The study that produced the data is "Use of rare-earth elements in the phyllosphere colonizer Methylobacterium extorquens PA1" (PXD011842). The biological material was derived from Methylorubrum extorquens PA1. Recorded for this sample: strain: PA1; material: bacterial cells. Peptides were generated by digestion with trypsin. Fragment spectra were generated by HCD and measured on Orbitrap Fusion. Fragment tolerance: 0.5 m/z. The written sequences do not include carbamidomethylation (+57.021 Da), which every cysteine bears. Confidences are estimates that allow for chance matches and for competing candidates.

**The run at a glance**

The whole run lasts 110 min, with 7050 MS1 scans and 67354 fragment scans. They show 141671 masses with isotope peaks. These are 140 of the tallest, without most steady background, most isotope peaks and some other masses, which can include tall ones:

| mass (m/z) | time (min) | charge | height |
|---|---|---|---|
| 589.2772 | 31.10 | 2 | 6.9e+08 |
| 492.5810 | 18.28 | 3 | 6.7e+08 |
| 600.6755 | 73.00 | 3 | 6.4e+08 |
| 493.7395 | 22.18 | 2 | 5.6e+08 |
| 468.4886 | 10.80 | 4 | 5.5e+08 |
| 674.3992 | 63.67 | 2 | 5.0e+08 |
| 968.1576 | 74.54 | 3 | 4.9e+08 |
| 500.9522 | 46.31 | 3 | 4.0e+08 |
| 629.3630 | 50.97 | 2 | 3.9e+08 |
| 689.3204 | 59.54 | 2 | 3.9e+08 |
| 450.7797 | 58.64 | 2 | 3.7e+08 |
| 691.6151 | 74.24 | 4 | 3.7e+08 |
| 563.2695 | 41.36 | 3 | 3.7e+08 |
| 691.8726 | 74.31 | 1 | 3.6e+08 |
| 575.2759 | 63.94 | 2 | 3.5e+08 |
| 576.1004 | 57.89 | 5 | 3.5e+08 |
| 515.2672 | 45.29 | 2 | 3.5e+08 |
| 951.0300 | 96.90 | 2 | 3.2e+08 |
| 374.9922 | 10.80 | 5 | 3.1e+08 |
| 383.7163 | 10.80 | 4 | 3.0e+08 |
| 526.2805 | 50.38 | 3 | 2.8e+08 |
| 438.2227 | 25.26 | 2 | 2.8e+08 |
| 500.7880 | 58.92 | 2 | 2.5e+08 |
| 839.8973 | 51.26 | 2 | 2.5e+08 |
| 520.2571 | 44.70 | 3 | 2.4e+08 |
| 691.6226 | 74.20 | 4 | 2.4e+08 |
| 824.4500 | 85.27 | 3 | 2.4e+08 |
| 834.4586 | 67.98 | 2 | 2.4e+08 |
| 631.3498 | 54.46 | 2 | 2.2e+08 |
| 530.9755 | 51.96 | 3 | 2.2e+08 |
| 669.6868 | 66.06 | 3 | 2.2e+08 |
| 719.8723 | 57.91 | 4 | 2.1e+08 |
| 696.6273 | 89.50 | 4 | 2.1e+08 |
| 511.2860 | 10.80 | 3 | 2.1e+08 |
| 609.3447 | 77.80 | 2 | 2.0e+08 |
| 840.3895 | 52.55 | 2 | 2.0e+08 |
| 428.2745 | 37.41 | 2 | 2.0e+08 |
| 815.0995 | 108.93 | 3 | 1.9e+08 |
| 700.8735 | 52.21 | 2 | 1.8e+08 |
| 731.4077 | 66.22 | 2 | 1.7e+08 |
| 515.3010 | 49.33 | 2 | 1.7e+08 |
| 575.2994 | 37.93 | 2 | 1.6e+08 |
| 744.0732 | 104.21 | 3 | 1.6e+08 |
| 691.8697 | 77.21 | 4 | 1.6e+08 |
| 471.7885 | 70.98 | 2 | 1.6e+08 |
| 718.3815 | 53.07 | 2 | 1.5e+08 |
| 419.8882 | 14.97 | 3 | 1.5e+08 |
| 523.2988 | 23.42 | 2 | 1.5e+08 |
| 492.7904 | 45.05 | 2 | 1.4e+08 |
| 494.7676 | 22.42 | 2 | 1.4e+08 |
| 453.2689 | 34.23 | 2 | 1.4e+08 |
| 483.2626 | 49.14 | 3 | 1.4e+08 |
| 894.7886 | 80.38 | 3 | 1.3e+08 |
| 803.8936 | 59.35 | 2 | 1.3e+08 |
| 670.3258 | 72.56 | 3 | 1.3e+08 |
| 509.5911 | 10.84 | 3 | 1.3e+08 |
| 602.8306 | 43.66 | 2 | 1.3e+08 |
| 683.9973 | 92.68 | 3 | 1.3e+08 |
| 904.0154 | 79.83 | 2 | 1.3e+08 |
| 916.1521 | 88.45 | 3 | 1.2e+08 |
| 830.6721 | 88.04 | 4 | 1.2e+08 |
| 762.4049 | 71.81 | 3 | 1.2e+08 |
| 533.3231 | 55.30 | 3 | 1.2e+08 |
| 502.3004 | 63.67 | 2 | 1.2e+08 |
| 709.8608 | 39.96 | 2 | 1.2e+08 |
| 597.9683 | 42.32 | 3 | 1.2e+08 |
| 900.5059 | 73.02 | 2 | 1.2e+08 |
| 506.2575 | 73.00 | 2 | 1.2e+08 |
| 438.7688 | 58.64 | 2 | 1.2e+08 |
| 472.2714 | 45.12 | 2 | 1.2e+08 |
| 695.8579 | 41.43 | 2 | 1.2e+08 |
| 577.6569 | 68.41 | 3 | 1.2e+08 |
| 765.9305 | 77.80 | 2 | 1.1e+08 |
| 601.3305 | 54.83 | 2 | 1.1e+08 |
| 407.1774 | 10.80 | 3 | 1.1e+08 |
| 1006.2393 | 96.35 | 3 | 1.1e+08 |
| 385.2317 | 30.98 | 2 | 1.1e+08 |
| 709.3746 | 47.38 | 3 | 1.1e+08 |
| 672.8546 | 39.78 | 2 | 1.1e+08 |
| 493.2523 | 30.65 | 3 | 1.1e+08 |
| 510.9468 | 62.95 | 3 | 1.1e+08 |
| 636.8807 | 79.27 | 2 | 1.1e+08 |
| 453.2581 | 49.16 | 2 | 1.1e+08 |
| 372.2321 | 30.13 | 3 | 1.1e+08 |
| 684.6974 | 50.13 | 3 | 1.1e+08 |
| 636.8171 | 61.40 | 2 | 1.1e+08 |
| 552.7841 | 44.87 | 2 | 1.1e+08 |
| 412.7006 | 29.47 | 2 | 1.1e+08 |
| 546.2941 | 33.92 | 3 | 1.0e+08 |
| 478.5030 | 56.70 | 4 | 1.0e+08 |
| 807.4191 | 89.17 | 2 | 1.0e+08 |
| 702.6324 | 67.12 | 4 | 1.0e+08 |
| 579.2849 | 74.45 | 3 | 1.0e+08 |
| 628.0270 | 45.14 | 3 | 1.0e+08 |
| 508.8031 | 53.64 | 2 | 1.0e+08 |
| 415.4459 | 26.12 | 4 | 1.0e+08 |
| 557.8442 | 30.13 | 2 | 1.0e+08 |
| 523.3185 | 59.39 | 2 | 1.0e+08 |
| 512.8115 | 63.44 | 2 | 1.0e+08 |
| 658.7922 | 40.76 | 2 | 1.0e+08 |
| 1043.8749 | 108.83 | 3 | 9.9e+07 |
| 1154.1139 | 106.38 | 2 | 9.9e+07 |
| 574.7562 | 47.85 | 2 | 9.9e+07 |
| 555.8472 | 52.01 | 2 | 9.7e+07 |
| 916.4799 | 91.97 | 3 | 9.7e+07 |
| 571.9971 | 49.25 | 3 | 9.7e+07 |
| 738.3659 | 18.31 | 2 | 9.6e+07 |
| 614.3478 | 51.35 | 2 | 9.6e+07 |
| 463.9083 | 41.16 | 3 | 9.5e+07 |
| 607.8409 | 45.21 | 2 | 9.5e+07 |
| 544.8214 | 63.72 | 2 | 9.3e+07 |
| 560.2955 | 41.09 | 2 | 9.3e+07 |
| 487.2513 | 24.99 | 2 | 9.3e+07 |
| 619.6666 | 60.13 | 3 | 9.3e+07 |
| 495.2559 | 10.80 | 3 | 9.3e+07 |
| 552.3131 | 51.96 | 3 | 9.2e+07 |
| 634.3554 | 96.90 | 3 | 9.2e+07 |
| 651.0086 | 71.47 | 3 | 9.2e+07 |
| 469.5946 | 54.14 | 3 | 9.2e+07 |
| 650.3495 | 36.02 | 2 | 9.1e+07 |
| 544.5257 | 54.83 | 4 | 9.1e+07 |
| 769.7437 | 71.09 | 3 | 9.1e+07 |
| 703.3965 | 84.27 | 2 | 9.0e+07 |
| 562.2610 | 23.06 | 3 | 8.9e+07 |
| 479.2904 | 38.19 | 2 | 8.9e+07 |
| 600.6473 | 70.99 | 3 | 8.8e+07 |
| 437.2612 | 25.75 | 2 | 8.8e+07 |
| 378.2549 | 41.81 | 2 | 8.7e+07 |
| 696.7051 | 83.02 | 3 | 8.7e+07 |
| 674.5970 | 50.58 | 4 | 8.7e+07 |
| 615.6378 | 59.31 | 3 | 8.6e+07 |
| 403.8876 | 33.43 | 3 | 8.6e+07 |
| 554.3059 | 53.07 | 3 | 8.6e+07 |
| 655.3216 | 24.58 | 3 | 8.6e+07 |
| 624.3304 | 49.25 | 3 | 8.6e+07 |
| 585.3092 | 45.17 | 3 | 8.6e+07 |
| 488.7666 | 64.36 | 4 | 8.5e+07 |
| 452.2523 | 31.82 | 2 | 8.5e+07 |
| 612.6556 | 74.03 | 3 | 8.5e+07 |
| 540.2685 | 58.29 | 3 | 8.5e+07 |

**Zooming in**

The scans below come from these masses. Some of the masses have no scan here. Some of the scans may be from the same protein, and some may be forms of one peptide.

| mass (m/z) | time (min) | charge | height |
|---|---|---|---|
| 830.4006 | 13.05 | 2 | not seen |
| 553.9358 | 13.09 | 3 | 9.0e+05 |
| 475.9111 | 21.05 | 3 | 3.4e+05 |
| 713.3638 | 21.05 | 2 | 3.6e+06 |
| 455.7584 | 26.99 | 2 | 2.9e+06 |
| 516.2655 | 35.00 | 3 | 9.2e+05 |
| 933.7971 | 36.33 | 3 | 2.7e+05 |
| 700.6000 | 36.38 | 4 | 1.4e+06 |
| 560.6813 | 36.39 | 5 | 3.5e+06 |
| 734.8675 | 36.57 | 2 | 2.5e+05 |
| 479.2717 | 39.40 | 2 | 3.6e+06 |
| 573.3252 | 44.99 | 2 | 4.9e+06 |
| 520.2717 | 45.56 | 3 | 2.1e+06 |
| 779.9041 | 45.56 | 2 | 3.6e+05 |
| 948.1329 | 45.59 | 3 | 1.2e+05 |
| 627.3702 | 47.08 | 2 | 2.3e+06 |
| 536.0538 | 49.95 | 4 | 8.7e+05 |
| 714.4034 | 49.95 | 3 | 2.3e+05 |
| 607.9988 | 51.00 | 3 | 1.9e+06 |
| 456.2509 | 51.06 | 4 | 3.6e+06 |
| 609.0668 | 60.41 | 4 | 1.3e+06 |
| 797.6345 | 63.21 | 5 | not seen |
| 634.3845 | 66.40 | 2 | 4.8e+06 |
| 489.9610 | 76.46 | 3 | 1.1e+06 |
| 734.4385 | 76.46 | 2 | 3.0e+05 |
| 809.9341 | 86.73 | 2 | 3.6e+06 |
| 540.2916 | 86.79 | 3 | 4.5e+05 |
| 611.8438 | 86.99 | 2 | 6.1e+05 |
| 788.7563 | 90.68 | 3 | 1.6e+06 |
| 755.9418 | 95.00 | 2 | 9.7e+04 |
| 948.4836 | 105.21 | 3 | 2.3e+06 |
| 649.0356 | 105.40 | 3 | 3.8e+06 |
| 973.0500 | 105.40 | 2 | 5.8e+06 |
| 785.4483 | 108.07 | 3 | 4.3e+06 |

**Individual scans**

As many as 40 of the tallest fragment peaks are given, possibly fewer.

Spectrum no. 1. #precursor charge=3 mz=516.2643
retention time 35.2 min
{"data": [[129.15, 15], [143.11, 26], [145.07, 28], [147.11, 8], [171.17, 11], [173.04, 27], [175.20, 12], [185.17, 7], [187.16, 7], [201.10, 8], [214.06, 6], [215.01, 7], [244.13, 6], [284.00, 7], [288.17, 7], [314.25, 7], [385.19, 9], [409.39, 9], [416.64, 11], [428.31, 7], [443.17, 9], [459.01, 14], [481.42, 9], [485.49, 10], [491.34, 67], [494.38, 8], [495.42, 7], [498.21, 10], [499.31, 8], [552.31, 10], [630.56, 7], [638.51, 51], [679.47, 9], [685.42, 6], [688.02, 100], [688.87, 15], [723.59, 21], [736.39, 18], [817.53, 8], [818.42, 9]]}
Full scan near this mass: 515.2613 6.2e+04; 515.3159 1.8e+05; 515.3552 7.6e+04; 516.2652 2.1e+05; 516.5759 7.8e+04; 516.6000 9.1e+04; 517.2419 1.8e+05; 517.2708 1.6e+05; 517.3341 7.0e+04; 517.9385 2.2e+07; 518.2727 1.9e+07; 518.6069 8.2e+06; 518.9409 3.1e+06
Candidates, best first:
  TAVGDRYVLEHMR (confidence 0.99)
Protein: Phosphoglucosamine mutase (glmM, A9W9G7, Methylorubrum extorquens)
Annotation:
175.20 → y1 +R
443.17 → y3 +HM
685.42 → y5 +LE
552.31 → y8++ +RYV
638.51 → y10++ +GD
688.02 → y11++ +V
459.01 → y11+++
723.59 → y12++ +A
173.04 → b2 +TA
288.17 → y2-H2O
145.07 → a2
244.13 → a3

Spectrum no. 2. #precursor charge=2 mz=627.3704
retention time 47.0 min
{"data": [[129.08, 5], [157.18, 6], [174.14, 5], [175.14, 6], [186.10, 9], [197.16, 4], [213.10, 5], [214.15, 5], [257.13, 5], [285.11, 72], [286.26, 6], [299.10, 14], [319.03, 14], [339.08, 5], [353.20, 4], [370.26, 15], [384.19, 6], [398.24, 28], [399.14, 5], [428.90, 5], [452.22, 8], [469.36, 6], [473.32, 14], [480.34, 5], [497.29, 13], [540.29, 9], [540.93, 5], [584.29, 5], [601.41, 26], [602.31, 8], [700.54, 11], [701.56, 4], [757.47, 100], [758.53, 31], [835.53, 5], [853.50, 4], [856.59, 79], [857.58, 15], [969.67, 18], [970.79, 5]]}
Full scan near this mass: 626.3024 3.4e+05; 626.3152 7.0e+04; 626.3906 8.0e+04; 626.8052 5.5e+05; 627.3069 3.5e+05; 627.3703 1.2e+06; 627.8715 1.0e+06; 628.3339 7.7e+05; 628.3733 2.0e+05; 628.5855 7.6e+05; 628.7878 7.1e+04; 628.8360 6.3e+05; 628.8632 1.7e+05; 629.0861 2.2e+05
Candidates, best first:
  VGQIVGVQANLR (confidence 0.99)
Protein: NADH dehydrogenase (Ubiquinone) (Mchl_0755, B7L0F1, Methylorubrum extorquens)
Annotation:
175.14 → y1 +R
473.32 → y4 +ANL
601.41 → y5 +Q
700.54 → y6 +V
757.47 → y7 +G
856.59 → y8 +V
428.90 → y8++
969.67 → y9 +I
285.11 → b3 +VGQ
398.24 → b4 +I
497.29 → b5 +V
384.19 → y3-H2O
584.29 → y5-NH3
480.34 → b5-NH3
835.53 → b9-NH3
129.08 → a2
257.13 → a3
370.26 → a4
469.36 → a5
399.14 → b4 iso1
602.31 → y5 iso1
701.56 → y6 iso1
758.53 → y7 iso1
857.58 → y8 iso1
970.79 → y9 iso1

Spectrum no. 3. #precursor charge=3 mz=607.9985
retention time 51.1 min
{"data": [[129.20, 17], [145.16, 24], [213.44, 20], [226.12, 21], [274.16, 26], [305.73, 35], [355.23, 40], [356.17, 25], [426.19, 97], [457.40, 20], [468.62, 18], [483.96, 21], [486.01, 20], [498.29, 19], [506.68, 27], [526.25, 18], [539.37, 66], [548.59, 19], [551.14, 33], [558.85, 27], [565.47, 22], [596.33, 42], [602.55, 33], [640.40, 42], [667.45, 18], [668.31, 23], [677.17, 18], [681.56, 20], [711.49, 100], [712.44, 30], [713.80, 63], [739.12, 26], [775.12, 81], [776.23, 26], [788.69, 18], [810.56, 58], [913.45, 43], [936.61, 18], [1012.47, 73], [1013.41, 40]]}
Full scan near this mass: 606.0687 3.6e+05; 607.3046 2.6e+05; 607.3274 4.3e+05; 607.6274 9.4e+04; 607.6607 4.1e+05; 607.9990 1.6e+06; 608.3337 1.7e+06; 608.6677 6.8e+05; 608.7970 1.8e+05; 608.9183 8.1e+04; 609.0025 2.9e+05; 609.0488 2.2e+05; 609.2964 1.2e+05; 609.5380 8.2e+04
Candidates, best first:
  SGEPLRADSVVTAIAHAK (confidence 0.99)
Protein: Phosphoglucosamine mutase (glmM, A9W9G7, Methylorubrum extorquens)
Annotation:
355.23 → y3 +HAK
426.19 → y4 +A
539.37 → y5 +I
305.73 → y6++ +A
711.49 → y7 +T
810.56 → y8 +V
775.12 → y15++
145.16 → b2 +SG
274.16 → b3 +E
640.40 → b6 +PLR
913.45 → b9 +ADS
457.40 → b9++
1012.47 → b10 +V
506.68 → b10++
129.20 → y1-H2O
712.44 → y7 iso1
1013.41 → b10 iso1

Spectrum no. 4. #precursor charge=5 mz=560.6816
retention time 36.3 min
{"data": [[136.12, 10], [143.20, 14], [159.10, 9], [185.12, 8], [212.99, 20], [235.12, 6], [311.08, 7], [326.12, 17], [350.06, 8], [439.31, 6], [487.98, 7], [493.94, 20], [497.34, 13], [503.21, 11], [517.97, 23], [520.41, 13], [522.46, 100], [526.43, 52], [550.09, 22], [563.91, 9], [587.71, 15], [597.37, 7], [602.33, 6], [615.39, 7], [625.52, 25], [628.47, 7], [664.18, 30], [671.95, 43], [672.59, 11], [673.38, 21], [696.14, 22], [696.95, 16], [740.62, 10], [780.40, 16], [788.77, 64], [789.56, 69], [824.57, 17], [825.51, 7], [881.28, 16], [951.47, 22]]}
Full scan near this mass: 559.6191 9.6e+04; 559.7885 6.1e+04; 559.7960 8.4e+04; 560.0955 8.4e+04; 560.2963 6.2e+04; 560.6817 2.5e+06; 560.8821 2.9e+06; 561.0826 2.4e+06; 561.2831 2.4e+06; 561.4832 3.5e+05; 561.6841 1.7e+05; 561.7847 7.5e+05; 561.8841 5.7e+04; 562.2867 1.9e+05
Candidates, best first:
  GTEAQAGVPDLLAPHSESTQSTHRPGR (confidence 0.90)
Protein: NADH dehydrogenase (Ubiquinone) (Mchl_0755, B7L0F1, Methylorubrum extorquens)
Annotation:
563.91 → y10++
628.47 → y11++ +E
671.95 → y12++ +S
740.62 → y13++ +H
493.94 → y13+++
788.77 → y14++ +P
526.43 → y14+++
550.09 → y15+++ +A
587.71 → y16+++ +L
625.52 → y17+++ +L
159.10 → b2 +GT
615.39 → b7
311.08 → y3-H2O
597.37 → b7-H2O
696.14 → y19+++ or b8-H2O
824.57 → y15++ or b24+++

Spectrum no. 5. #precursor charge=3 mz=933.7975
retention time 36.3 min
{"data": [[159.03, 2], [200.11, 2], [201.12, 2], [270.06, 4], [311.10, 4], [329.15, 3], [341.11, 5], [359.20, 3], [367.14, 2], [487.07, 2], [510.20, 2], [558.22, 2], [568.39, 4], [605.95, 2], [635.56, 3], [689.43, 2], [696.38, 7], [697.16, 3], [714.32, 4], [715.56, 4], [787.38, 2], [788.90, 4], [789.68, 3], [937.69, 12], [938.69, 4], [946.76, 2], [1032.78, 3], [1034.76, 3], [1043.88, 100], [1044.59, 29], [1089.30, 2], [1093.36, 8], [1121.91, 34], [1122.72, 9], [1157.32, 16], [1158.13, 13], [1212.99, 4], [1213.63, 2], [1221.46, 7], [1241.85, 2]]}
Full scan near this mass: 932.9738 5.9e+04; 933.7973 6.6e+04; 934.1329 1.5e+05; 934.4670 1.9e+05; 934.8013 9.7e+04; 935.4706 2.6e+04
Candidates, best first:
  GTEAQAGVPDLLAPHSESTQSTHRPGR (confidence 0.90)
Protein: NADH dehydrogenase (Ubiquinone) (Mchl_0755, B7L0F1, Methylorubrum extorquens)
Annotation:
329.15 → y3 +PGR
788.90 → y14++
937.69 → y17++ +LLA
1043.88 → y19++ +PD
1093.36 → y20++ +V
1121.91 → y21++ +G
1157.32 → y22++ +A
1221.46 → y23++ +Q
159.03 → b2 +GT
359.20 → b4 +EA
487.07 → b5 +Q
558.22 → b6 +A
714.32 → b8 +GV
311.10 → y3-H2O
1034.76 → y19-H2O++
270.06 → b3-H2O
341.11 → b4-H2O

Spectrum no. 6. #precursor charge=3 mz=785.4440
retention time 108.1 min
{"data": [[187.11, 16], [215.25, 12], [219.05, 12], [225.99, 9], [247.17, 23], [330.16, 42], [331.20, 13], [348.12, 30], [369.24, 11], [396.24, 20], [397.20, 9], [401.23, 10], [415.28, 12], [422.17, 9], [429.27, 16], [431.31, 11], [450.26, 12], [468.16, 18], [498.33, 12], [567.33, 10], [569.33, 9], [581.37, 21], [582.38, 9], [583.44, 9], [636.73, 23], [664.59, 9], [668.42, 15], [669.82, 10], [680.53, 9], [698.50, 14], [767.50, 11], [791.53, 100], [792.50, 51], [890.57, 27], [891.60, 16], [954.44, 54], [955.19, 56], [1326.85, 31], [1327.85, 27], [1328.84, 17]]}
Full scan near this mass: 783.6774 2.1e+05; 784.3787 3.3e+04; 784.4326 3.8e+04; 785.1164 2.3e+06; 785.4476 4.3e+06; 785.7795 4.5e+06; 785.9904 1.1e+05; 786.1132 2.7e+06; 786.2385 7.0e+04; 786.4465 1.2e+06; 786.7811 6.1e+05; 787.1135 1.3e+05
Candidates, best first:
  TIEALGIVPTAVEAVVPGYLWR (confidence 0.90)
Protein: NADH dehydrogenase (Ubiquinone) (Mchl_0755, B7L0F1, Methylorubrum extorquens)
Annotation:
348.12 → y5++
791.53 → y6 +P
396.24 → y6++
890.57 → y7 +V
215.25 → b2 +TI
415.28 → b4 +EA
698.50 → b7 +LGI
498.33 → b10++ +VPT
583.44 → b12++ +AV
567.33 → b6-H2O
680.53 → y12++ or b7-H2O
792.50 → y6 iso1
891.60 → y7 iso1

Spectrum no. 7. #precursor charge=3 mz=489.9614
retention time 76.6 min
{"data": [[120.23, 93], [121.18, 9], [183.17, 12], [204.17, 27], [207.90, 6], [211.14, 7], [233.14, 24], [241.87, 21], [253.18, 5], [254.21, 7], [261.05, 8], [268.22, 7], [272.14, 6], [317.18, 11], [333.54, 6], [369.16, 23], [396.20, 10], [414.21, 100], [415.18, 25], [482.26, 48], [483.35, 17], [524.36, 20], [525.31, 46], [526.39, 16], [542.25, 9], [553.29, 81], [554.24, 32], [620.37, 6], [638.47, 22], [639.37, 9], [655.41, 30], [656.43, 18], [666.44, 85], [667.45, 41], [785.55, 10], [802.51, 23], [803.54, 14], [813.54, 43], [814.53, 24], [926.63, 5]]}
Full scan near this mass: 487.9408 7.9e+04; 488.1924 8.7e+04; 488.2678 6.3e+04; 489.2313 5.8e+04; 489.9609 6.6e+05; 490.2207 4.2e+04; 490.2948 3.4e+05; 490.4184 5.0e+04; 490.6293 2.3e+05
Candidates, best first:
  RPDLALFLQPLGK (confidence 0.99)
Protein: NADH dehydrogenase (Ubiquinone) (Mchl_0755, B7L0F1, Methylorubrum extorquens)
Annotation:
204.17 → y2 +GK
317.18 → y3 +L
414.21 → y4 +P
207.90 → y4++
542.25 → y5 +Q
272.14 → y5++
655.41 → y6 +L
802.51 → y7 +F
254.21 → b2 +RP
369.16 → b3 +D
482.26 → b4 +L
241.87 → b4++
553.29 → b5 +A
666.44 → b6 +L
333.54 → b6++
813.54 → b7 +F
926.63 → b8 +L
396.20 → y4-H2O
524.36 → y5-H2O
525.31 → y5-NH3 or a5
120.23 → F immonium
415.18 → y4 iso1
483.35 → b4 iso1
554.24 → b5 iso1
667.45 → b6 iso1
803.54 → y7 iso1
814.53 → b7 iso1

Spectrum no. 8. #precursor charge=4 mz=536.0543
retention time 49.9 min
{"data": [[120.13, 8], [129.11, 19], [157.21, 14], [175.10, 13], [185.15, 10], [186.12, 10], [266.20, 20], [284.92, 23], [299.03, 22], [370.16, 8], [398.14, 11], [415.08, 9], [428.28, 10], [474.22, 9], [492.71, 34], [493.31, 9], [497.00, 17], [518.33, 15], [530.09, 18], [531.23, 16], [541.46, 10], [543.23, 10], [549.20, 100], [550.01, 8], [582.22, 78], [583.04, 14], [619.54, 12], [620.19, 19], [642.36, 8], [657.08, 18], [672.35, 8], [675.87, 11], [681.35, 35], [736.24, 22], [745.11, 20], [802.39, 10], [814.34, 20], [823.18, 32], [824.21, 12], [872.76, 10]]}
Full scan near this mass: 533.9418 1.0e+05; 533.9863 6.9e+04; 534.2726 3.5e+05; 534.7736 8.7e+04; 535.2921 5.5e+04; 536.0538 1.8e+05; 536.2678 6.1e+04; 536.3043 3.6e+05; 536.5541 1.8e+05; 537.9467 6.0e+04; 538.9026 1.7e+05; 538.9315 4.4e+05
Relative to scan 2, the neutral mass is about 887.46 Da heavier. Recurring here: that scan's b3, b4 and y1. Moved by the same mass, divided by the ion's charge: that scan's y8++ to 872.76 (y15++ here).
Candidates, best first:
  VGQIVGVQANLRYPDSIRR (confidence 0.99)
Protein: NADH dehydrogenase (Ubiquinone) (Mchl_0755, B7L0F1, Methylorubrum extorquens)
Annotation:
175.10 → y1 +R
266.20 → y4++ +SIR
745.11 → y12++
530.09 → y13+++ +V
823.18 → y14++ +G
549.20 → y14+++
872.76 → y15++ +V
582.22 → y15+++
284.92 → b3 +VGQ
398.14 → b4 +I
129.11 → a2
370.16 → a4
497.00 → y12+++ or b5
681.35 → y11++ or y18+++

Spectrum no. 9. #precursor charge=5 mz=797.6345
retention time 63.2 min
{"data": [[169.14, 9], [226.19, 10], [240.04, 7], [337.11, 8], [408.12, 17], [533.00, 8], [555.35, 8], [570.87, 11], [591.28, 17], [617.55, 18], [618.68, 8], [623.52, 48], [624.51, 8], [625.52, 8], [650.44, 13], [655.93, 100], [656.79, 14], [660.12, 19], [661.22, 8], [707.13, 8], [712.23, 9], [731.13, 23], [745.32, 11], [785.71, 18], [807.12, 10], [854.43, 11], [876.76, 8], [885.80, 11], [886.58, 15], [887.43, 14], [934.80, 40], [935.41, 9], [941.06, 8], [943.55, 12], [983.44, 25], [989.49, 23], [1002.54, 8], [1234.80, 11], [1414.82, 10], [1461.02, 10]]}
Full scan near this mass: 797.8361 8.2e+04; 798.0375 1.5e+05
Candidates, best first: no reliable match

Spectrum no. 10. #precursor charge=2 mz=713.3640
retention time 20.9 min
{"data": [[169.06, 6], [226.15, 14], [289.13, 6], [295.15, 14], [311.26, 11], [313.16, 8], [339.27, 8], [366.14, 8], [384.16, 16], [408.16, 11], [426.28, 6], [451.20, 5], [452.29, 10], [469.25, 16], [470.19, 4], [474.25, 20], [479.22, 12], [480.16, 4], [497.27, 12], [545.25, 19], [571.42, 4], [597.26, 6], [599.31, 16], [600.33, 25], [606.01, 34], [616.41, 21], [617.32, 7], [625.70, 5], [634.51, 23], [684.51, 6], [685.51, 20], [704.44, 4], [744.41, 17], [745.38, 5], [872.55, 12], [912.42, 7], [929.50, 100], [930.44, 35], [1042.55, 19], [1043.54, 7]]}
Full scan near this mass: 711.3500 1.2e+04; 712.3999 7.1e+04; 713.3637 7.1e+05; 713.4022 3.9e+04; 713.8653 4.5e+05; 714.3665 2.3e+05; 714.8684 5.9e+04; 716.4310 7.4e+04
Candidates, best first:
  ASGPAIGQQAAGQNR (confidence 0.99)
Protein: NADH dehydrogenase (Ubiquinone) (Mchl_0755, B7L0F1, Methylorubrum extorquens)
Annotation:
289.13 → y2 +NR
474.25 → y4 +GQ
545.25 → y5 +A
616.41 → y6 +A
744.41 → y7 +Q
872.55 → y8 +Q
929.50 → y9 +G
1042.55 → y10 +I
606.01 → y12++ +PA
634.51 → y13++ +G
313.16 → b4
384.16 → b5 +A
497.27 → b6 +I
599.31 → y6-NH3
912.42 → y9-NH3
295.15 → b4-H2O
366.14 → b5-H2O
479.22 → b6-H2O
469.25 → a6
704.44 → prec-H2O++
480.16 → b6-H2O iso1
617.32 → y6 iso1
745.38 → y7 iso1
930.44 → y9 iso1
1043.54 → y10 iso1

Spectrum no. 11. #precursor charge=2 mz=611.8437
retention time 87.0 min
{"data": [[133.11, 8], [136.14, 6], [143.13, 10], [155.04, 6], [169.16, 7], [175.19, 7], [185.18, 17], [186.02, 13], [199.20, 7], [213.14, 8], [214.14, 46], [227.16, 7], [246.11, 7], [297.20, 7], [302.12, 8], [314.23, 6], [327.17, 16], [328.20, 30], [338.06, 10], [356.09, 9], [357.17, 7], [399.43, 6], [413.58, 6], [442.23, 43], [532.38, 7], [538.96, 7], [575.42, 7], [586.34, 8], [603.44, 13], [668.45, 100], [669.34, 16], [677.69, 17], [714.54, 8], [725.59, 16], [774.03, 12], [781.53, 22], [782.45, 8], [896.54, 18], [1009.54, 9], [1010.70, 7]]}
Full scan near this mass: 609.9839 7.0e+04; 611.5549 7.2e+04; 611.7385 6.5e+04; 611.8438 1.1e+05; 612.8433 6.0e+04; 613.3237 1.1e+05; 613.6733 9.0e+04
Candidates, best first:
  [+43.0058]-AVLDLPEPVAR (confidence 0.85)
Protein: NADH dehydrogenase (Ubiquinone) (Mchl_0755, B7L0F1, Methylorubrum extorquens)
Annotation:
175.19 → y1 +R
246.11 → y2 +A
668.45 → y6
781.53 → y7 +L
896.54 → y8 +D
1009.54 → y9 +L
214.14 → b2 +[+43.0058]-AV
327.17 → b3 +L
328.20 → y3-NH3
442.23 → b4 or y4
669.34 → y6 iso1
782.45 → y7 iso1
1010.70 → y9 iso1

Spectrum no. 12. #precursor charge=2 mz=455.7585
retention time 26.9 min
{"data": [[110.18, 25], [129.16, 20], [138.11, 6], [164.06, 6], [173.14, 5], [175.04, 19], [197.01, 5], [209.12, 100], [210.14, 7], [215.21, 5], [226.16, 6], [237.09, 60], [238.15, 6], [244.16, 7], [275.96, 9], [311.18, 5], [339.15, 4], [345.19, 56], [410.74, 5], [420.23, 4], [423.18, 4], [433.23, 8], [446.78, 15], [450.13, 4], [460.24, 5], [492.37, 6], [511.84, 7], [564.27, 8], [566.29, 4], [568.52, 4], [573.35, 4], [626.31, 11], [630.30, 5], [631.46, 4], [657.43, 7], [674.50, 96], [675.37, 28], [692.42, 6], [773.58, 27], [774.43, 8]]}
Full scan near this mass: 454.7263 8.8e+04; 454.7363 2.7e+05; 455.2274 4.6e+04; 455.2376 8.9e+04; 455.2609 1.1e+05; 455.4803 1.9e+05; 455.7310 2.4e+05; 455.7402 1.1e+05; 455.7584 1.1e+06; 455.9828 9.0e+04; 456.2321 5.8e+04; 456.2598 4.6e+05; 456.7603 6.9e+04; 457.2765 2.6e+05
Candidates, best first:
  HVTLDGLR (confidence 0.99)
Protein: Phosphoglucosamine mutase (glmM, A9W9G7, Methylorubrum extorquens)
Annotation:
175.04 → y1 +R
345.19 → y3 +GL
460.24 → y4 +D
573.35 → y5 +L
674.50 → y6 +T
773.58 → y7 +V
237.09 → b2 +HV
566.29 → b5 +TLD
657.43 → y6-NH3
433.23 → b4-H2O
209.12 → a2
446.78 → prec-H2O++
675.37 → y6 iso1
774.43 → y7 iso1

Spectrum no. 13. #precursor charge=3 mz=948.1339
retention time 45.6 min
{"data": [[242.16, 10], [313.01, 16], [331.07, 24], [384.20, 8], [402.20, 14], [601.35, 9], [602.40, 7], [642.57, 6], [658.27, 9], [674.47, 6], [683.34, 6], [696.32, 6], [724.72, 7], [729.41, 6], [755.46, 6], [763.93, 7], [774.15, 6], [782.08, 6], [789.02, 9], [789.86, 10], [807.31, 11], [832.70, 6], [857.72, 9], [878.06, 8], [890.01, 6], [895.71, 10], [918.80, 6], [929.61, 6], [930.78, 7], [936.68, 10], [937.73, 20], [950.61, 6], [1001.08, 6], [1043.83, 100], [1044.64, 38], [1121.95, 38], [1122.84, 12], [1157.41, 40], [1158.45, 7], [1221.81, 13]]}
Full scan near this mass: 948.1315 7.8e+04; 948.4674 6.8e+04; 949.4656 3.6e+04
Candidates, best first:
  [+43.0058]-GTEAQAGVPDLLAPHSESTQSTHRPGR (confidence 0.35)
Protein: NADH dehydrogenase (Ubiquinone) (Mchl_0755, B7L0F1, Methylorubrum extorquens), if the peptide is right
Annotation:
789.02 → y14++
937.73 → y17++ +LLA
1043.83 → y19++ +PD
696.32 → y19+++
1121.95 → y21++ +GV
1157.41 → y22++ +A
331.07 → b3 +[+43.0058]-GTE
402.20 → b4 +A
601.35 → b6 +QA
658.27 → b7 +G
313.01 → b3-H2O
384.20 → b4-H2O

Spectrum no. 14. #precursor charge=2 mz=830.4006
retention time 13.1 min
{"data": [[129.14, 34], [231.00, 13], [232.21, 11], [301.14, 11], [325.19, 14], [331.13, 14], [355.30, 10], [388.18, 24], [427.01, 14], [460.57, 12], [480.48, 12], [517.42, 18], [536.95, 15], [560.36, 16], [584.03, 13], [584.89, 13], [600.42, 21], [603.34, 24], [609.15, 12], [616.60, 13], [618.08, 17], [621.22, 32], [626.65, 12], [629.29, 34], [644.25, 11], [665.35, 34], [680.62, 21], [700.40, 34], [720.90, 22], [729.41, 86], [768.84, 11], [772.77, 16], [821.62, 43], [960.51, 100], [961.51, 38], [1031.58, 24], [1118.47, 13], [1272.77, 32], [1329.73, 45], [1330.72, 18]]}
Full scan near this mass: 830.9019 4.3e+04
Candidates, best first:
  SDKGPGSAPETATTQGR (confidence 0.99)
Protein: Uncharacterized protein (BK022_24935, A0A1S1P242, Methylorubrum extorquens)
Annotation:
232.21 → y2 +GR
960.51 → y9
1031.58 → y10 +A
1118.47 → y11 +S
1272.77 → y13 +PG
1329.73 → y14 +G
665.35 → y14++
729.41 → y15++ +K
331.13 → b3 +SDK
388.18 → b4 +G
629.29 → b7 +PGS
700.40 → b8 +A
600.42 → b13++
821.62 → prec-H2O++
961.51 → y9 iso1
1330.72 → y14 iso1

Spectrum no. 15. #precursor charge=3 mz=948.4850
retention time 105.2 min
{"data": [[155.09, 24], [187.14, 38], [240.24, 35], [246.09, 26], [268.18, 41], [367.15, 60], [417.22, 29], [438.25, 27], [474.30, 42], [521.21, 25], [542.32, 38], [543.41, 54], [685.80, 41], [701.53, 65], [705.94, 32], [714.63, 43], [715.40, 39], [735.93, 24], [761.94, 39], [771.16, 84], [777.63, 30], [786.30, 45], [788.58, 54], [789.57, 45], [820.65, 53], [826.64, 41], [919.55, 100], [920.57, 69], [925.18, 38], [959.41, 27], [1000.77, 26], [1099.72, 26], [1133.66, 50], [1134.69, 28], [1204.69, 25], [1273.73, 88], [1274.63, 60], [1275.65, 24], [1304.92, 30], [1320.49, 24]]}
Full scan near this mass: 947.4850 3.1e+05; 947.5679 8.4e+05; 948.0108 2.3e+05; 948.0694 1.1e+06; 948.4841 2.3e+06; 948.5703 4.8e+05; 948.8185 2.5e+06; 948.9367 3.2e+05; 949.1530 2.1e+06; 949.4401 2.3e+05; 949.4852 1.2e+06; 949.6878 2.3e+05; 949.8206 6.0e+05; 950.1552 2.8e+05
Candidates, best first:
  SWQEDERLTQPGLVATIMSNLGLER (confidence 0.99)
Protein: Phosphoglucosamine mutase (glmM, A9W9G7, Methylorubrum extorquens)
Annotation:
417.22 → y3 +LER
474.30 → y4 +G
701.53 → y6 +NL
788.58 → y7 +S
919.55 → y8 +M
1133.66 → y10 +TI
1204.69 → y11 +A
786.30 → y15++
1099.72 → y20++
1273.73 → b10
714.63 → b12++ +PG
771.16 → b13++ +L
820.65 → b14++ +V
761.94 → b13-H2O++
246.09 → a2
920.57 → y8 iso1
1134.69 → y10 iso1
1274.63 → b10 iso1

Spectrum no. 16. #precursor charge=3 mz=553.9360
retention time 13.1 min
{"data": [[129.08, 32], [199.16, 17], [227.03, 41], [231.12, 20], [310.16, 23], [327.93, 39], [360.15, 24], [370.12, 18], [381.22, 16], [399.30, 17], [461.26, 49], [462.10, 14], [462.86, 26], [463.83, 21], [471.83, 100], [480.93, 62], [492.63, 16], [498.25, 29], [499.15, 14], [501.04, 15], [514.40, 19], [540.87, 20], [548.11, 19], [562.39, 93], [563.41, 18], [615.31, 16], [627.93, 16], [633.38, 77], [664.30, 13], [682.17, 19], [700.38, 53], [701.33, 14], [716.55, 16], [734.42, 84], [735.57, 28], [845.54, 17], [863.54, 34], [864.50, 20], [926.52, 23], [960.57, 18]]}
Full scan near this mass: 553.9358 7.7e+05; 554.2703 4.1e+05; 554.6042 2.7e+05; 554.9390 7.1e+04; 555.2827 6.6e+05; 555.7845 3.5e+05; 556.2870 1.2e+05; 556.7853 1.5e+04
Candidates, best first:
  SDKGPGSAPETATTQGR (confidence 0.90)
Protein: Uncharacterized protein (BK022_24935, A0A1S1P242, Methylorubrum extorquens)
Annotation:
360.15 → y3 +QGR
461.26 → y4 +T
231.12 → y4++
562.39 → y5 +T
633.38 → y6 +A
734.42 → y7 +T
863.54 → y8 +E
960.57 → y9 +P
480.93 → y9++
700.38 → b8
399.30 → b9++ +P
926.52 → b10 +E
514.40 → b11++ +T
615.31 → y6-H2O
471.83 → y9-H2O++
627.93 → y13-H2O++
540.87 → b12-H2O++
548.11 → prec-H2O+++
462.10 → y4 iso1
563.41 → y5 iso1
701.33 → b8 iso1
735.57 → y7 iso1
864.50 → y8 iso1

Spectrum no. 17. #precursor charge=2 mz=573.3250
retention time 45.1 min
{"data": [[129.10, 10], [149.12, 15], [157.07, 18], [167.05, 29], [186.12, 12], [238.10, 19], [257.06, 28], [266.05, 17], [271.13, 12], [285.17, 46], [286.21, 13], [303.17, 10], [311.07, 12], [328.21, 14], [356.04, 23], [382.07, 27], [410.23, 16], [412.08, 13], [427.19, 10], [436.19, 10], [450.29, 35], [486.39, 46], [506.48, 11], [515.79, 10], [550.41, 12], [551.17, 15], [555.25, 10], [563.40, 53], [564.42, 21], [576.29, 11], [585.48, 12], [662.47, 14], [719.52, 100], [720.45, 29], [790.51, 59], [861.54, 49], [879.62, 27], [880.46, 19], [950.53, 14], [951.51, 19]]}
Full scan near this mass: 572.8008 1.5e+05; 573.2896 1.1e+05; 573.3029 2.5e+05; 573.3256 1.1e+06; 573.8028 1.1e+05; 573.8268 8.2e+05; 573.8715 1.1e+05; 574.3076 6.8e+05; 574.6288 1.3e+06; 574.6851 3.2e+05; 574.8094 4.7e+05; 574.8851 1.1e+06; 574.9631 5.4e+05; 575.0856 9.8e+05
Candidates, best first:
  VGQAAGVIFQR (confidence 0.99)
Protein: Phosphoglucosamine mutase (glmM, A9W9G7, Methylorubrum extorquens)
Annotation:
303.17 → y2 +QR
450.29 → y3 +F
563.40 → y4 +I
662.47 → y5 +V
719.52 → y6 +G
790.51 → y7 +A
861.54 → y8 +A
157.07 → b2 +VG
285.17 → b3 +Q
427.19 → b5 +AA
410.23 → b5-NH3
129.10 → a2
328.21 → a4
720.45 → y6 iso1

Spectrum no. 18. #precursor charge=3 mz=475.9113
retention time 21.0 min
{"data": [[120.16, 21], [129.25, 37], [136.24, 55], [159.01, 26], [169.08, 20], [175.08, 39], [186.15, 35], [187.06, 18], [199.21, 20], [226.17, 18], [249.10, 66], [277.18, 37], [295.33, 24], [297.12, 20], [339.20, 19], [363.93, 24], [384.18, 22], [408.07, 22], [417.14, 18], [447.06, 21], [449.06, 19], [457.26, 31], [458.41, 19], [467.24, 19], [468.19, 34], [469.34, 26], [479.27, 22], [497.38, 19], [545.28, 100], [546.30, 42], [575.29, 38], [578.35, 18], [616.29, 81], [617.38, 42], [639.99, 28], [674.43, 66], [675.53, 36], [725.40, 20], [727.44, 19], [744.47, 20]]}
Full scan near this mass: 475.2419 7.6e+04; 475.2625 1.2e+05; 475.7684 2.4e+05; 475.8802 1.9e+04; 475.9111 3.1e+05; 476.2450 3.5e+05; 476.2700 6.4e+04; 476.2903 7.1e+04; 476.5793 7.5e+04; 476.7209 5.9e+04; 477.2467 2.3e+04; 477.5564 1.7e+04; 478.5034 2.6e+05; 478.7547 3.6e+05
Same neutral mass as scan 10, in a different charge state and at about the same time. Shared peaks include that scan's b5, b6, y5, y6 and y7.
Candidates, best first:
  ASGPAIGQQAAGQNR (confidence 0.99)
Protein: NADH dehydrogenase (Ubiquinone) (Mchl_0755, B7L0F1, Methylorubrum extorquens)
Annotation:
175.08 → y1 +R
417.14 → y3 +QN
545.28 → y5 +AG
616.29 → y6 +A
744.47 → y7 +Q
159.01 → b2 +AS
384.18 → b5 +GPA
497.38 → b6 +I
479.27 → b6-H2O
546.30 → y5 iso1
617.38 → y6 iso1

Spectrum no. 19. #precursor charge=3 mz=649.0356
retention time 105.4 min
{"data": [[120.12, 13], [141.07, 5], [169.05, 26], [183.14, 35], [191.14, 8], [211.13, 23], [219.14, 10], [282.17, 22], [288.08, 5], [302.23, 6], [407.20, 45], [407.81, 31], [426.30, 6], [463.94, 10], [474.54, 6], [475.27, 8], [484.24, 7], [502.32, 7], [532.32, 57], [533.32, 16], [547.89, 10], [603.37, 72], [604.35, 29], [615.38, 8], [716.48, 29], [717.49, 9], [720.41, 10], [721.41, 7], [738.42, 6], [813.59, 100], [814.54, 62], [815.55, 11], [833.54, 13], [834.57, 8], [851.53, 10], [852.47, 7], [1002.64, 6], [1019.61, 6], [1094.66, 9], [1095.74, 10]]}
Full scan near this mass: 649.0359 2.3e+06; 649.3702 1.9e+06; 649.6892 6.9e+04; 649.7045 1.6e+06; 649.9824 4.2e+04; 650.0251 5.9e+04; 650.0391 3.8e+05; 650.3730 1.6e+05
Candidates, best first:
  FASLATFLPALPLAGAQTR (confidence 0.99)
Protein: NADH dehydrogenase (Ubiquinone) (Mchl_0755, B7L0F1, Methylorubrum extorquens)
Annotation:
475.27 → y4
532.32 → y5 +G
603.37 → y6 +A
302.23 → y6++
716.48 → y7 +L
813.59 → y8 +P
407.20 → y8++
463.94 → y9++ +L
1094.66 → y11 +PA
547.89 → y11++
219.14 → b2 +FA
738.42 → b7
851.53 → b8 +L
426.30 → b8++
1019.61 → b10 +PA
615.38 → b12++ +LP
288.08 → b3-H2O
720.41 → b7-H2O
833.54 → b8-H2O
191.14 → a2
120.12 → F immonium
533.32 → y5 iso1
717.49 → y7 iso1
814.54 → y8 iso1
834.57 → b8-H2O iso1
852.47 → b8 iso1

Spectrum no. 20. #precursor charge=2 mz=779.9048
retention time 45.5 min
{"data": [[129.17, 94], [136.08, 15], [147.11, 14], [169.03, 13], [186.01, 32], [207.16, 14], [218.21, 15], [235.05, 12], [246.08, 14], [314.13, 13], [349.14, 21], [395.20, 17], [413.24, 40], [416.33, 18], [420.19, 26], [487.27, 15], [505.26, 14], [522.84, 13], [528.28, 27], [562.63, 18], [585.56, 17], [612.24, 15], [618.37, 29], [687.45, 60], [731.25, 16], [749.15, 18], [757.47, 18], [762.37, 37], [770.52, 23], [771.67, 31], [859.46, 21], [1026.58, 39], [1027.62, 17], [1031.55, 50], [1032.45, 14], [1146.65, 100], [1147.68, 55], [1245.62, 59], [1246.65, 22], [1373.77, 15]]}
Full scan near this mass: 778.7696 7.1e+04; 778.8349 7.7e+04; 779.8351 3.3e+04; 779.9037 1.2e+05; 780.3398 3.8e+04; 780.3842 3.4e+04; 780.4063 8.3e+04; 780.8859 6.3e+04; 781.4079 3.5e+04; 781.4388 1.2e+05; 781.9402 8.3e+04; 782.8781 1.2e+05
Candidates, best first:
  GQKVDGDQLMAAVAR (confidence 0.99)
Protein: Phosphoglucosamine mutase (glmM, A9W9G7, Methylorubrum extorquens)
Annotation:
246.08 → y2 +AR
416.33 → y4 +AV
487.27 → y5 +A
618.37 → y6 +M
859.46 → y8 +QL
1031.55 → y10 +GD
1146.65 → y11 +D
1245.62 → y12 +V
1373.77 → y13 +K
687.45 → y13++
186.01 → b2 +GQ
314.13 → b3 +K
413.24 → b4 +V
528.28 → b5 +D
169.03 → b2-NH3
395.20 → b4-H2O
1032.45 → y10 iso1
1147.68 → y11 iso1
1246.65 → y12 iso1

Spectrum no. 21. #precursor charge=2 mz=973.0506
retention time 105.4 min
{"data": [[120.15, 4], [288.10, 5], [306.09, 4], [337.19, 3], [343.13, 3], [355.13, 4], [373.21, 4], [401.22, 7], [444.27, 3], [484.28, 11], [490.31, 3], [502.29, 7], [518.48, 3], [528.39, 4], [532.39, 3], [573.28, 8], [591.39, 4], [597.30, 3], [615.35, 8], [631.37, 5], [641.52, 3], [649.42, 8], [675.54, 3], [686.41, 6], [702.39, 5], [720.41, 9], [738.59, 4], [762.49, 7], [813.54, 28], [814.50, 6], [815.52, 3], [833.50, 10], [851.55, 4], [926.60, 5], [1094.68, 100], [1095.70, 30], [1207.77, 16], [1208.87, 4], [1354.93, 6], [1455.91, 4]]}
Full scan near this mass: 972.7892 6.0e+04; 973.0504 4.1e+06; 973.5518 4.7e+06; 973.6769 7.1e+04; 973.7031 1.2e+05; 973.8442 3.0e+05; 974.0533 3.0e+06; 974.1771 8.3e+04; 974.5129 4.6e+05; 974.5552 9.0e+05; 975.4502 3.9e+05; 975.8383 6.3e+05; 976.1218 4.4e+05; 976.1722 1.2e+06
Same neutral mass as scan 19, in a different charge state and at about the same time. Shared peaks include that scan's b7, b8, y5, y8 and y11.
Candidates, best first:
  FASLATFLPALPLAGAQTR (confidence 0.90)
Protein: NADH dehydrogenase (Ubiquinone) (Mchl_0755, B7L0F1, Methylorubrum extorquens)
Annotation:
532.39 → y5
813.54 → y8 +PLA
926.60 → y9 +L
1094.68 → y11 +PA
1207.77 → y12 +L
1354.93 → y13 +F
1455.91 → y14 +T
306.09 → b3 +FAS
490.31 → b5 +LA
591.39 → b6 +T
738.59 → b7 +F
851.55 → b8 +L
288.10 → b3-H2O
401.22 → b4-H2O
573.28 → b6-H2O
720.41 → b7-H2O
833.50 → b8-H2O
814.50 → y8 iso1
1095.70 → y11 iso1
1208.87 → y12 iso1

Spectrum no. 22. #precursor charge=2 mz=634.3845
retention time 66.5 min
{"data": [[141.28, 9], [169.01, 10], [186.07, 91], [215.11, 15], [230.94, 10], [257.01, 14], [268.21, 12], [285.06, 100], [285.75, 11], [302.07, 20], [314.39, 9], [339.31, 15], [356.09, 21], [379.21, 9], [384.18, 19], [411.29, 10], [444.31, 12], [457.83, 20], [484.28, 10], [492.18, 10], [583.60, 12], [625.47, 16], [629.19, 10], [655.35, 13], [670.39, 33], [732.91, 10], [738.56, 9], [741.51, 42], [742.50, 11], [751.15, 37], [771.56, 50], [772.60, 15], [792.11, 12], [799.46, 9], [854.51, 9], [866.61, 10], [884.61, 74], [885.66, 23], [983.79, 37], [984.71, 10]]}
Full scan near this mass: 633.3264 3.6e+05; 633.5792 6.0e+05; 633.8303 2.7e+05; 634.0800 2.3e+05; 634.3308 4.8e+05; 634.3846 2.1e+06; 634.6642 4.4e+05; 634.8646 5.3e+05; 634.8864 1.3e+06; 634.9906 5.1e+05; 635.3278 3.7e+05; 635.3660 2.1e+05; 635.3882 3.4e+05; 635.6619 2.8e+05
Candidates, best first:
  ANVVITPELALK (confidence 0.99)
Protein: Phosphoglucosamine mutase (glmM, A9W9G7, Methylorubrum extorquens)
Annotation:
444.31 → y4
670.39 → y6 +PE
771.56 → y7 +T
884.61 → y8 +I
983.79 → y9 +V
186.07 → b2 +AN
285.06 → b3 +V
384.18 → b4 +V
866.61 → y8-H2O
169.01 → b2-NH3
268.21 → b3-NH3
257.01 → a3
356.09 → a4
625.47 → prec-H2O++
772.60 → y7 iso1
885.66 → y8 iso1
984.71 → y9 iso1

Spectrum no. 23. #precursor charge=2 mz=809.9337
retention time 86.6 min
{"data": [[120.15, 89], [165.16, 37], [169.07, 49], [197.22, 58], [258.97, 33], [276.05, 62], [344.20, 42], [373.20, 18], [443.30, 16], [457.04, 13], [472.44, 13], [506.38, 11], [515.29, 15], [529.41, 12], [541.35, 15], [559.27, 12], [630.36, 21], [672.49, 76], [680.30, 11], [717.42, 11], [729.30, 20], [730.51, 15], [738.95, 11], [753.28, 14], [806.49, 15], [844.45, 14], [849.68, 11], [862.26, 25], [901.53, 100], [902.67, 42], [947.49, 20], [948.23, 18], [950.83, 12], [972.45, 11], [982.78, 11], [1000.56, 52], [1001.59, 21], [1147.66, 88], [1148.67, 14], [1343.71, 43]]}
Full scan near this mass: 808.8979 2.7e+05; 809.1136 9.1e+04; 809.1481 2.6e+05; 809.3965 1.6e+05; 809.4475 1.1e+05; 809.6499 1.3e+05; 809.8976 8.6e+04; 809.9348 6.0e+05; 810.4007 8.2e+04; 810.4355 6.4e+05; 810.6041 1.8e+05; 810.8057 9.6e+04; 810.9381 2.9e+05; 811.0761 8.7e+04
Candidates, best first:
  FQPVFVGDVAEAIAR (confidence 0.99)
Protein: NADH dehydrogenase (Ubiquinone) (Mchl_0755, B7L0F1, Methylorubrum extorquens)
Annotation:
559.27 → y5
630.36 → y6 +A
729.30 → y7 +V
844.45 → y8 +D
901.53 → y9 +G
1000.56 → y10 +V
1147.66 → y11 +F
1343.71 → y13 +PV
672.49 → y13++
276.05 → b2 +FQ
373.20 → b3 +P
472.44 → b4 +V
541.35 → y5-H2O
972.45 → b9-NH3
902.67 → y9 iso1
1001.59 → y10 iso1
1148.67 → y11 iso1

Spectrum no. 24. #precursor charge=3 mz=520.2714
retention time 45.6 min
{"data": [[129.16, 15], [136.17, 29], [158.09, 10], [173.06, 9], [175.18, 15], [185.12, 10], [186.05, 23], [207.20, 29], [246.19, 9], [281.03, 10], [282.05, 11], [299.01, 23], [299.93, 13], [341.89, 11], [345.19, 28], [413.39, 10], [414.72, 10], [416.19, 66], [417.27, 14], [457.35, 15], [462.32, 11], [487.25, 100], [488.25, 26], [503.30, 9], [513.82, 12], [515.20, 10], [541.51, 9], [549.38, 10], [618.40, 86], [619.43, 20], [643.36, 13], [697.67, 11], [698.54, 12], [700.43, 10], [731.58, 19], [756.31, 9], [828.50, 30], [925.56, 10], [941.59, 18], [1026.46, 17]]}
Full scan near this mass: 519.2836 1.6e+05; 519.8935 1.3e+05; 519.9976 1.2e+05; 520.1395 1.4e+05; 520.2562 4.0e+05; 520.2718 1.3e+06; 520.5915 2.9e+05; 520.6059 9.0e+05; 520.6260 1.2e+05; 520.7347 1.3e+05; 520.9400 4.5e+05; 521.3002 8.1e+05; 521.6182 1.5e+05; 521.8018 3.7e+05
The same neutral mass as scan 20, at another charge and at about the same time. The peaks in common include that scan's b2, b4, y2, y4, y5 and y6.
Candidates, best first:
  GQKVDGDQLMAAVAR (confidence 0.99)
Protein: Phosphoglucosamine mutase (glmM, A9W9G7, Methylorubrum extorquens)
Annotation:
175.18 → y1 +R
246.19 → y2 +A
345.19 → y3 +V
416.19 → y4 +A
487.25 → y5 +A
618.40 → y6 +M
731.58 → y7 +L
186.05 → b2 +GQ
413.39 → b4 +KV
207.20 → b4++
700.43 → b7 +DGD
828.50 → b8 +Q
414.72 → b8++
941.59 → b9 +L
341.89 → b7-H2O++
462.32 → b9-H2O++
417.27 → y4 iso1
488.25 → y5 iso1
619.43 → y6 iso1

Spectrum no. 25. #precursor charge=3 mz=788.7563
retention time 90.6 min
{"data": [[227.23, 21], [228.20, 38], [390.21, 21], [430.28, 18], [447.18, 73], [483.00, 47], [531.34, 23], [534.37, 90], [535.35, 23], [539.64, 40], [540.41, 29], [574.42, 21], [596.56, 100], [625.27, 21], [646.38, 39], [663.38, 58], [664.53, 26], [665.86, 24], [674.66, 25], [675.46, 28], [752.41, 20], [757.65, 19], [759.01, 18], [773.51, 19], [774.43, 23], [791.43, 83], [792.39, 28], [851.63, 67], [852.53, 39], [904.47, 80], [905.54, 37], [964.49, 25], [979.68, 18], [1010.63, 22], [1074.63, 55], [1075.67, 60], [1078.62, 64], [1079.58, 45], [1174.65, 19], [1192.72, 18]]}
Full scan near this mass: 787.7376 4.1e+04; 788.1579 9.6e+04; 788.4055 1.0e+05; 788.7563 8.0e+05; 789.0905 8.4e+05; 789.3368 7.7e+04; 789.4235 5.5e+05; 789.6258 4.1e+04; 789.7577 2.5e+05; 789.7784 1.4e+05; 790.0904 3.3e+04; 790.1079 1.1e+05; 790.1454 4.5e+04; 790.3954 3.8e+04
Candidates, best first:
  AVEHSDIVINLVGILQESGSQR (confidence 0.99)
Protein: NADH dehydrogenase (Ubiquinone) (Mchl_0755, B7L0F1, Methylorubrum extorquens)
Annotation:
390.21 → y3 +SQR
447.18 → y4 +G
534.37 → y5 +S
663.38 → y6 +E
791.43 → y7 +Q
904.47 → y8 +L
1074.63 → y10 +GI
757.65 → y14++
752.41 → b7
483.00 → b9++ +VI
1078.62 → b10 +N
596.56 → b11++ +L
674.66 → b13++ +VG
430.28 → y4-NH3
773.51 → y7-H2O
774.43 → y7-NH3
1174.65 → b11-NH3
851.63 → b16++ or b8
964.49 → b9 or y18++
535.35 → y5 iso1
664.53 → y6 iso1
792.39 → y7 iso1
905.54 → y8 iso1
1079.58 → b10 iso1

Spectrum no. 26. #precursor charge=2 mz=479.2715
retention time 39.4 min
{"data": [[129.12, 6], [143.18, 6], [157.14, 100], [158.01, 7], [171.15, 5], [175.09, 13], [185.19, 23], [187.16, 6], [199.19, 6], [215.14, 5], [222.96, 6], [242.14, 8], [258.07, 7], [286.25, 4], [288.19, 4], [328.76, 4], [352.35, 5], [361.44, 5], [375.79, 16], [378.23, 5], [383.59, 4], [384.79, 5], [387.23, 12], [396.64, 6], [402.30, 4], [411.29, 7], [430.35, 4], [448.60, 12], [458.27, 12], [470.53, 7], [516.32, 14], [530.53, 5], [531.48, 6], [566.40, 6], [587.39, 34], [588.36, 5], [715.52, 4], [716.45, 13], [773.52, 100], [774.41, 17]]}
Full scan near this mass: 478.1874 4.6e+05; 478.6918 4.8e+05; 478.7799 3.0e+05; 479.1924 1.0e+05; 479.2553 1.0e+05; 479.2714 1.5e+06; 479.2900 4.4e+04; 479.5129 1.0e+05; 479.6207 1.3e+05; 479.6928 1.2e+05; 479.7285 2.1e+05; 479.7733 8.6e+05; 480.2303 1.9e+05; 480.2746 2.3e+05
Candidates, best first:
  ALGEAEVLR (confidence 0.99)
Protein: NADH dehydrogenase (Ubiquinone) (Mchl_0755, B7L0F1, Methylorubrum extorquens)
Annotation:
175.09 → y1 +R
288.19 → y2 +L
516.32 → y4 +EV
587.39 → y5 +A
716.45 → y6 +E
773.52 → y7 +G
185.19 → b2 +AL
242.14 → b3 +G
157.14 → a2 or y1-H2O
387.23 → y3 or y7++
588.36 → y5 iso1
774.41 → y7 iso1

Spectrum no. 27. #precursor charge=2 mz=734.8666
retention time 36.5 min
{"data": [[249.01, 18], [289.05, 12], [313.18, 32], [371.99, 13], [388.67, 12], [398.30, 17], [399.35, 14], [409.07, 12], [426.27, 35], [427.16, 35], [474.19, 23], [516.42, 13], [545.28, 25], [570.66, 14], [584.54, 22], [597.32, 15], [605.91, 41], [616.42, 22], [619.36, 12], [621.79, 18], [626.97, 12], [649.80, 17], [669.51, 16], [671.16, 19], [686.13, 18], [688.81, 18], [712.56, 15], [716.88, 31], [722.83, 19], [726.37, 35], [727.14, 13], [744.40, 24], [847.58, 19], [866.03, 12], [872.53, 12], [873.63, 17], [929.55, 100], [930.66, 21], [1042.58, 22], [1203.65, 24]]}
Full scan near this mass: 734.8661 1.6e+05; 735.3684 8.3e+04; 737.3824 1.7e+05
Compared with scan 10, this peptide measures about 43.01 Da heavier. The peaks in common include scan 10's y4, y5, y6, y7, y8, y9, y10 and y12++.
Candidates, best first:
  [+43.0058]-ASGPAIGQQAAGQNR (confidence 0.85)
Protein: NADH dehydrogenase (Ubiquinone) (Mchl_0755, B7L0F1, Methylorubrum extorquens)
Annotation:
289.05 → y2 +NR
474.19 → y4 +GQ
545.28 → y5 +A
616.42 → y6 +A
744.40 → y7 +Q
872.53 → y8 +Q
929.55 → y9 +G
1042.58 → y10 +I
605.91 → y12++ +PA
597.32 → b7
409.07 → b5-H2O
930.66 → y9 iso1

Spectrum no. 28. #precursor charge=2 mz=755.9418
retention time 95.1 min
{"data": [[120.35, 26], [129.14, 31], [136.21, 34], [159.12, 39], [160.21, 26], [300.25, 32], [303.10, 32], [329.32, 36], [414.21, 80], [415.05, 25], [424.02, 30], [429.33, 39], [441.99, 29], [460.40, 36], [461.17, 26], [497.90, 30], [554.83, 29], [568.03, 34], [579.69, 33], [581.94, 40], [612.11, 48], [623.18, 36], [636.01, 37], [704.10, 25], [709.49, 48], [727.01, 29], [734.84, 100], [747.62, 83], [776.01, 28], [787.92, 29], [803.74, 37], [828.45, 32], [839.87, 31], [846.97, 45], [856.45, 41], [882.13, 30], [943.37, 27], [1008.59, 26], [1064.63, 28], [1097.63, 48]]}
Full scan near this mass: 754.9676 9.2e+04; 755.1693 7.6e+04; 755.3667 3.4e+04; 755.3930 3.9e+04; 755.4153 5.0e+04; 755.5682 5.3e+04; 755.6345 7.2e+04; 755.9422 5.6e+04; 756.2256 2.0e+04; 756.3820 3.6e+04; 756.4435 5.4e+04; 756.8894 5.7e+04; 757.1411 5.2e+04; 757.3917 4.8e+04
Candidates, best first: unidentified

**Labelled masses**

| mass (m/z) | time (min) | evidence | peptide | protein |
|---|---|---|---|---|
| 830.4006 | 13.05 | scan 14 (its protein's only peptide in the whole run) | SDKGPGSAPETATTQGR | Uncharacterized protein (A0A1S1P242) (rests on one peptide) |
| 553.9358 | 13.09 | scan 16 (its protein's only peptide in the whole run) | SDKGPGSAPETATTQGR | Uncharacterized protein (A0A1S1P242) (rests on one peptide) |
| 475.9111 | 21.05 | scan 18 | ASGPAIGQQAAGQNR | NADH dehydrogenase (Ubiquinone) (B7L0F1) |
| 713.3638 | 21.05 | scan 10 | ASGPAIGQQAAGQNR | NADH dehydrogenase (Ubiquinone) (B7L0F1) |
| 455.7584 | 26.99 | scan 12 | HVTLDGLR | glmM |
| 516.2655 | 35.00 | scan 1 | TAVGDRYVLEHMR | glmM |
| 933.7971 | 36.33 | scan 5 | GTEAQAGVPDLLAPHSESTQSTHRPGR | NADH dehydrogenase (Ubiquinone) (B7L0F1) |
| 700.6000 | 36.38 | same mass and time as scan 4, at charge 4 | GTEAQAGVPDLLAPHSESTQSTHRPGR | NADH dehydrogenase (Ubiquinone) (B7L0F1) |
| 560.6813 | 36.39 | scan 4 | GTEAQAGVPDLLAPHSESTQSTHRPGR | NADH dehydrogenase (Ubiquinone) (B7L0F1) |
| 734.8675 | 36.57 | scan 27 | [+43.0058]-ASGPAIGQQAAGQNR | NADH dehydrogenase (Ubiquinone) (B7L0F1) |
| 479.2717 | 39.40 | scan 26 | ALGEAEVLR | NADH dehydrogenase (Ubiquinone) (B7L0F1) |
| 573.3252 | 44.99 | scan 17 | VGQAAGVIFQR | glmM |
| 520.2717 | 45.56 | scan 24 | GQKVDGDQLMAAVAR | glmM |
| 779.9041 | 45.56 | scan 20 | GQKVDGDQLMAAVAR | glmM |
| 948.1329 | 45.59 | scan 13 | [+43.0058]-GTEAQAGVPDLLAPHSESTQSTHRPGR (only a guess) | NADH dehydrogenase (Ubiquinone) (B7L0F1), if the peptide is right |
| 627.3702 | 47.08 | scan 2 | VGQIVGVQANLR | NADH dehydrogenase (Ubiquinone) (B7L0F1) |
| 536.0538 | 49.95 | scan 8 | VGQIVGVQANLRYPDSIRR | NADH dehydrogenase (Ubiquinone) (B7L0F1) |
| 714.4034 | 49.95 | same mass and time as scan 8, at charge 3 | VGQIVGVQANLRYPDSIRR | NADH dehydrogenase (Ubiquinone) (B7L0F1) |
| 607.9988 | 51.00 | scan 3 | SGEPLRADSVVTAIAHAK | glmM |
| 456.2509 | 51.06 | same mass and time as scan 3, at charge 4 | SGEPLRADSVVTAIAHAK | glmM |
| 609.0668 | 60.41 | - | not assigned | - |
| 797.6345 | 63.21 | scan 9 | not assigned | - |
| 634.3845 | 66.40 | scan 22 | ANVVITPELALK | glmM |
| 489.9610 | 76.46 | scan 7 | RPDLALFLQPLGK | NADH dehydrogenase (Ubiquinone) (B7L0F1) |
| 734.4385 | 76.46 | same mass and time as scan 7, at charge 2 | RPDLALFLQPLGK | NADH dehydrogenase (Ubiquinone) (B7L0F1) |
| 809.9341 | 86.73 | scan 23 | FQPVFVGDVAEAIAR | NADH dehydrogenase (Ubiquinone) (B7L0F1) |
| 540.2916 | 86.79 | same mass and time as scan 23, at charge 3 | FQPVFVGDVAEAIAR | NADH dehydrogenase (Ubiquinone) (B7L0F1) |
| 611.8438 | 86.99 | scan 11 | [+43.0058]-AVLDLPEPVAR | NADH dehydrogenase (Ubiquinone) (B7L0F1) |
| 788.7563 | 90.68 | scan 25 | AVEHSDIVINLVGILQESGSQR | NADH dehydrogenase (Ubiquinone) (B7L0F1) |
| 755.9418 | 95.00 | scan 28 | not assigned | - |
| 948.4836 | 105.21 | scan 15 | SWQEDERLTQPGLVATIMSNLGLER | glmM |
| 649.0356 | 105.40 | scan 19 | FASLATFLPALPLAGAQTR | NADH dehydrogenase (Ubiquinone) (B7L0F1) |
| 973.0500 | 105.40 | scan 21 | FASLATFLPALPLAGAQTR | NADH dehydrogenase (Ubiquinone) (B7L0F1) |
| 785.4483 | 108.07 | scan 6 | TIEALGIVPTAVEAVVPGYLWR | NADH dehydrogenase (Ubiquinone) (B7L0F1) |

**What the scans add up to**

- Scans 1, 3, 12, 15, 17, 20, 22 and 24: 7 peptides of Phosphoglucosamine mutase (glmM, A9W9G7, Methylorubrum extorquens). These scans cover residues 14-36, 169-176, 254-293, 305-317 and 381-398 of its 446 residues.
- Scans 2, 4, 5, 6, 7, 8, 10, 11, 18, 19, 21, 23, 25, 26 and 27: 11 peptides of NADH dehydrogenase (Ubiquinone) (Mchl_0755, B7L0F1, Methylorubrum extorquens). These scans cover residues 49-102, 146-154, 178-211, 249-259, 306-327 and 339-380 of its 389 residues. Scan 13 may belong here too.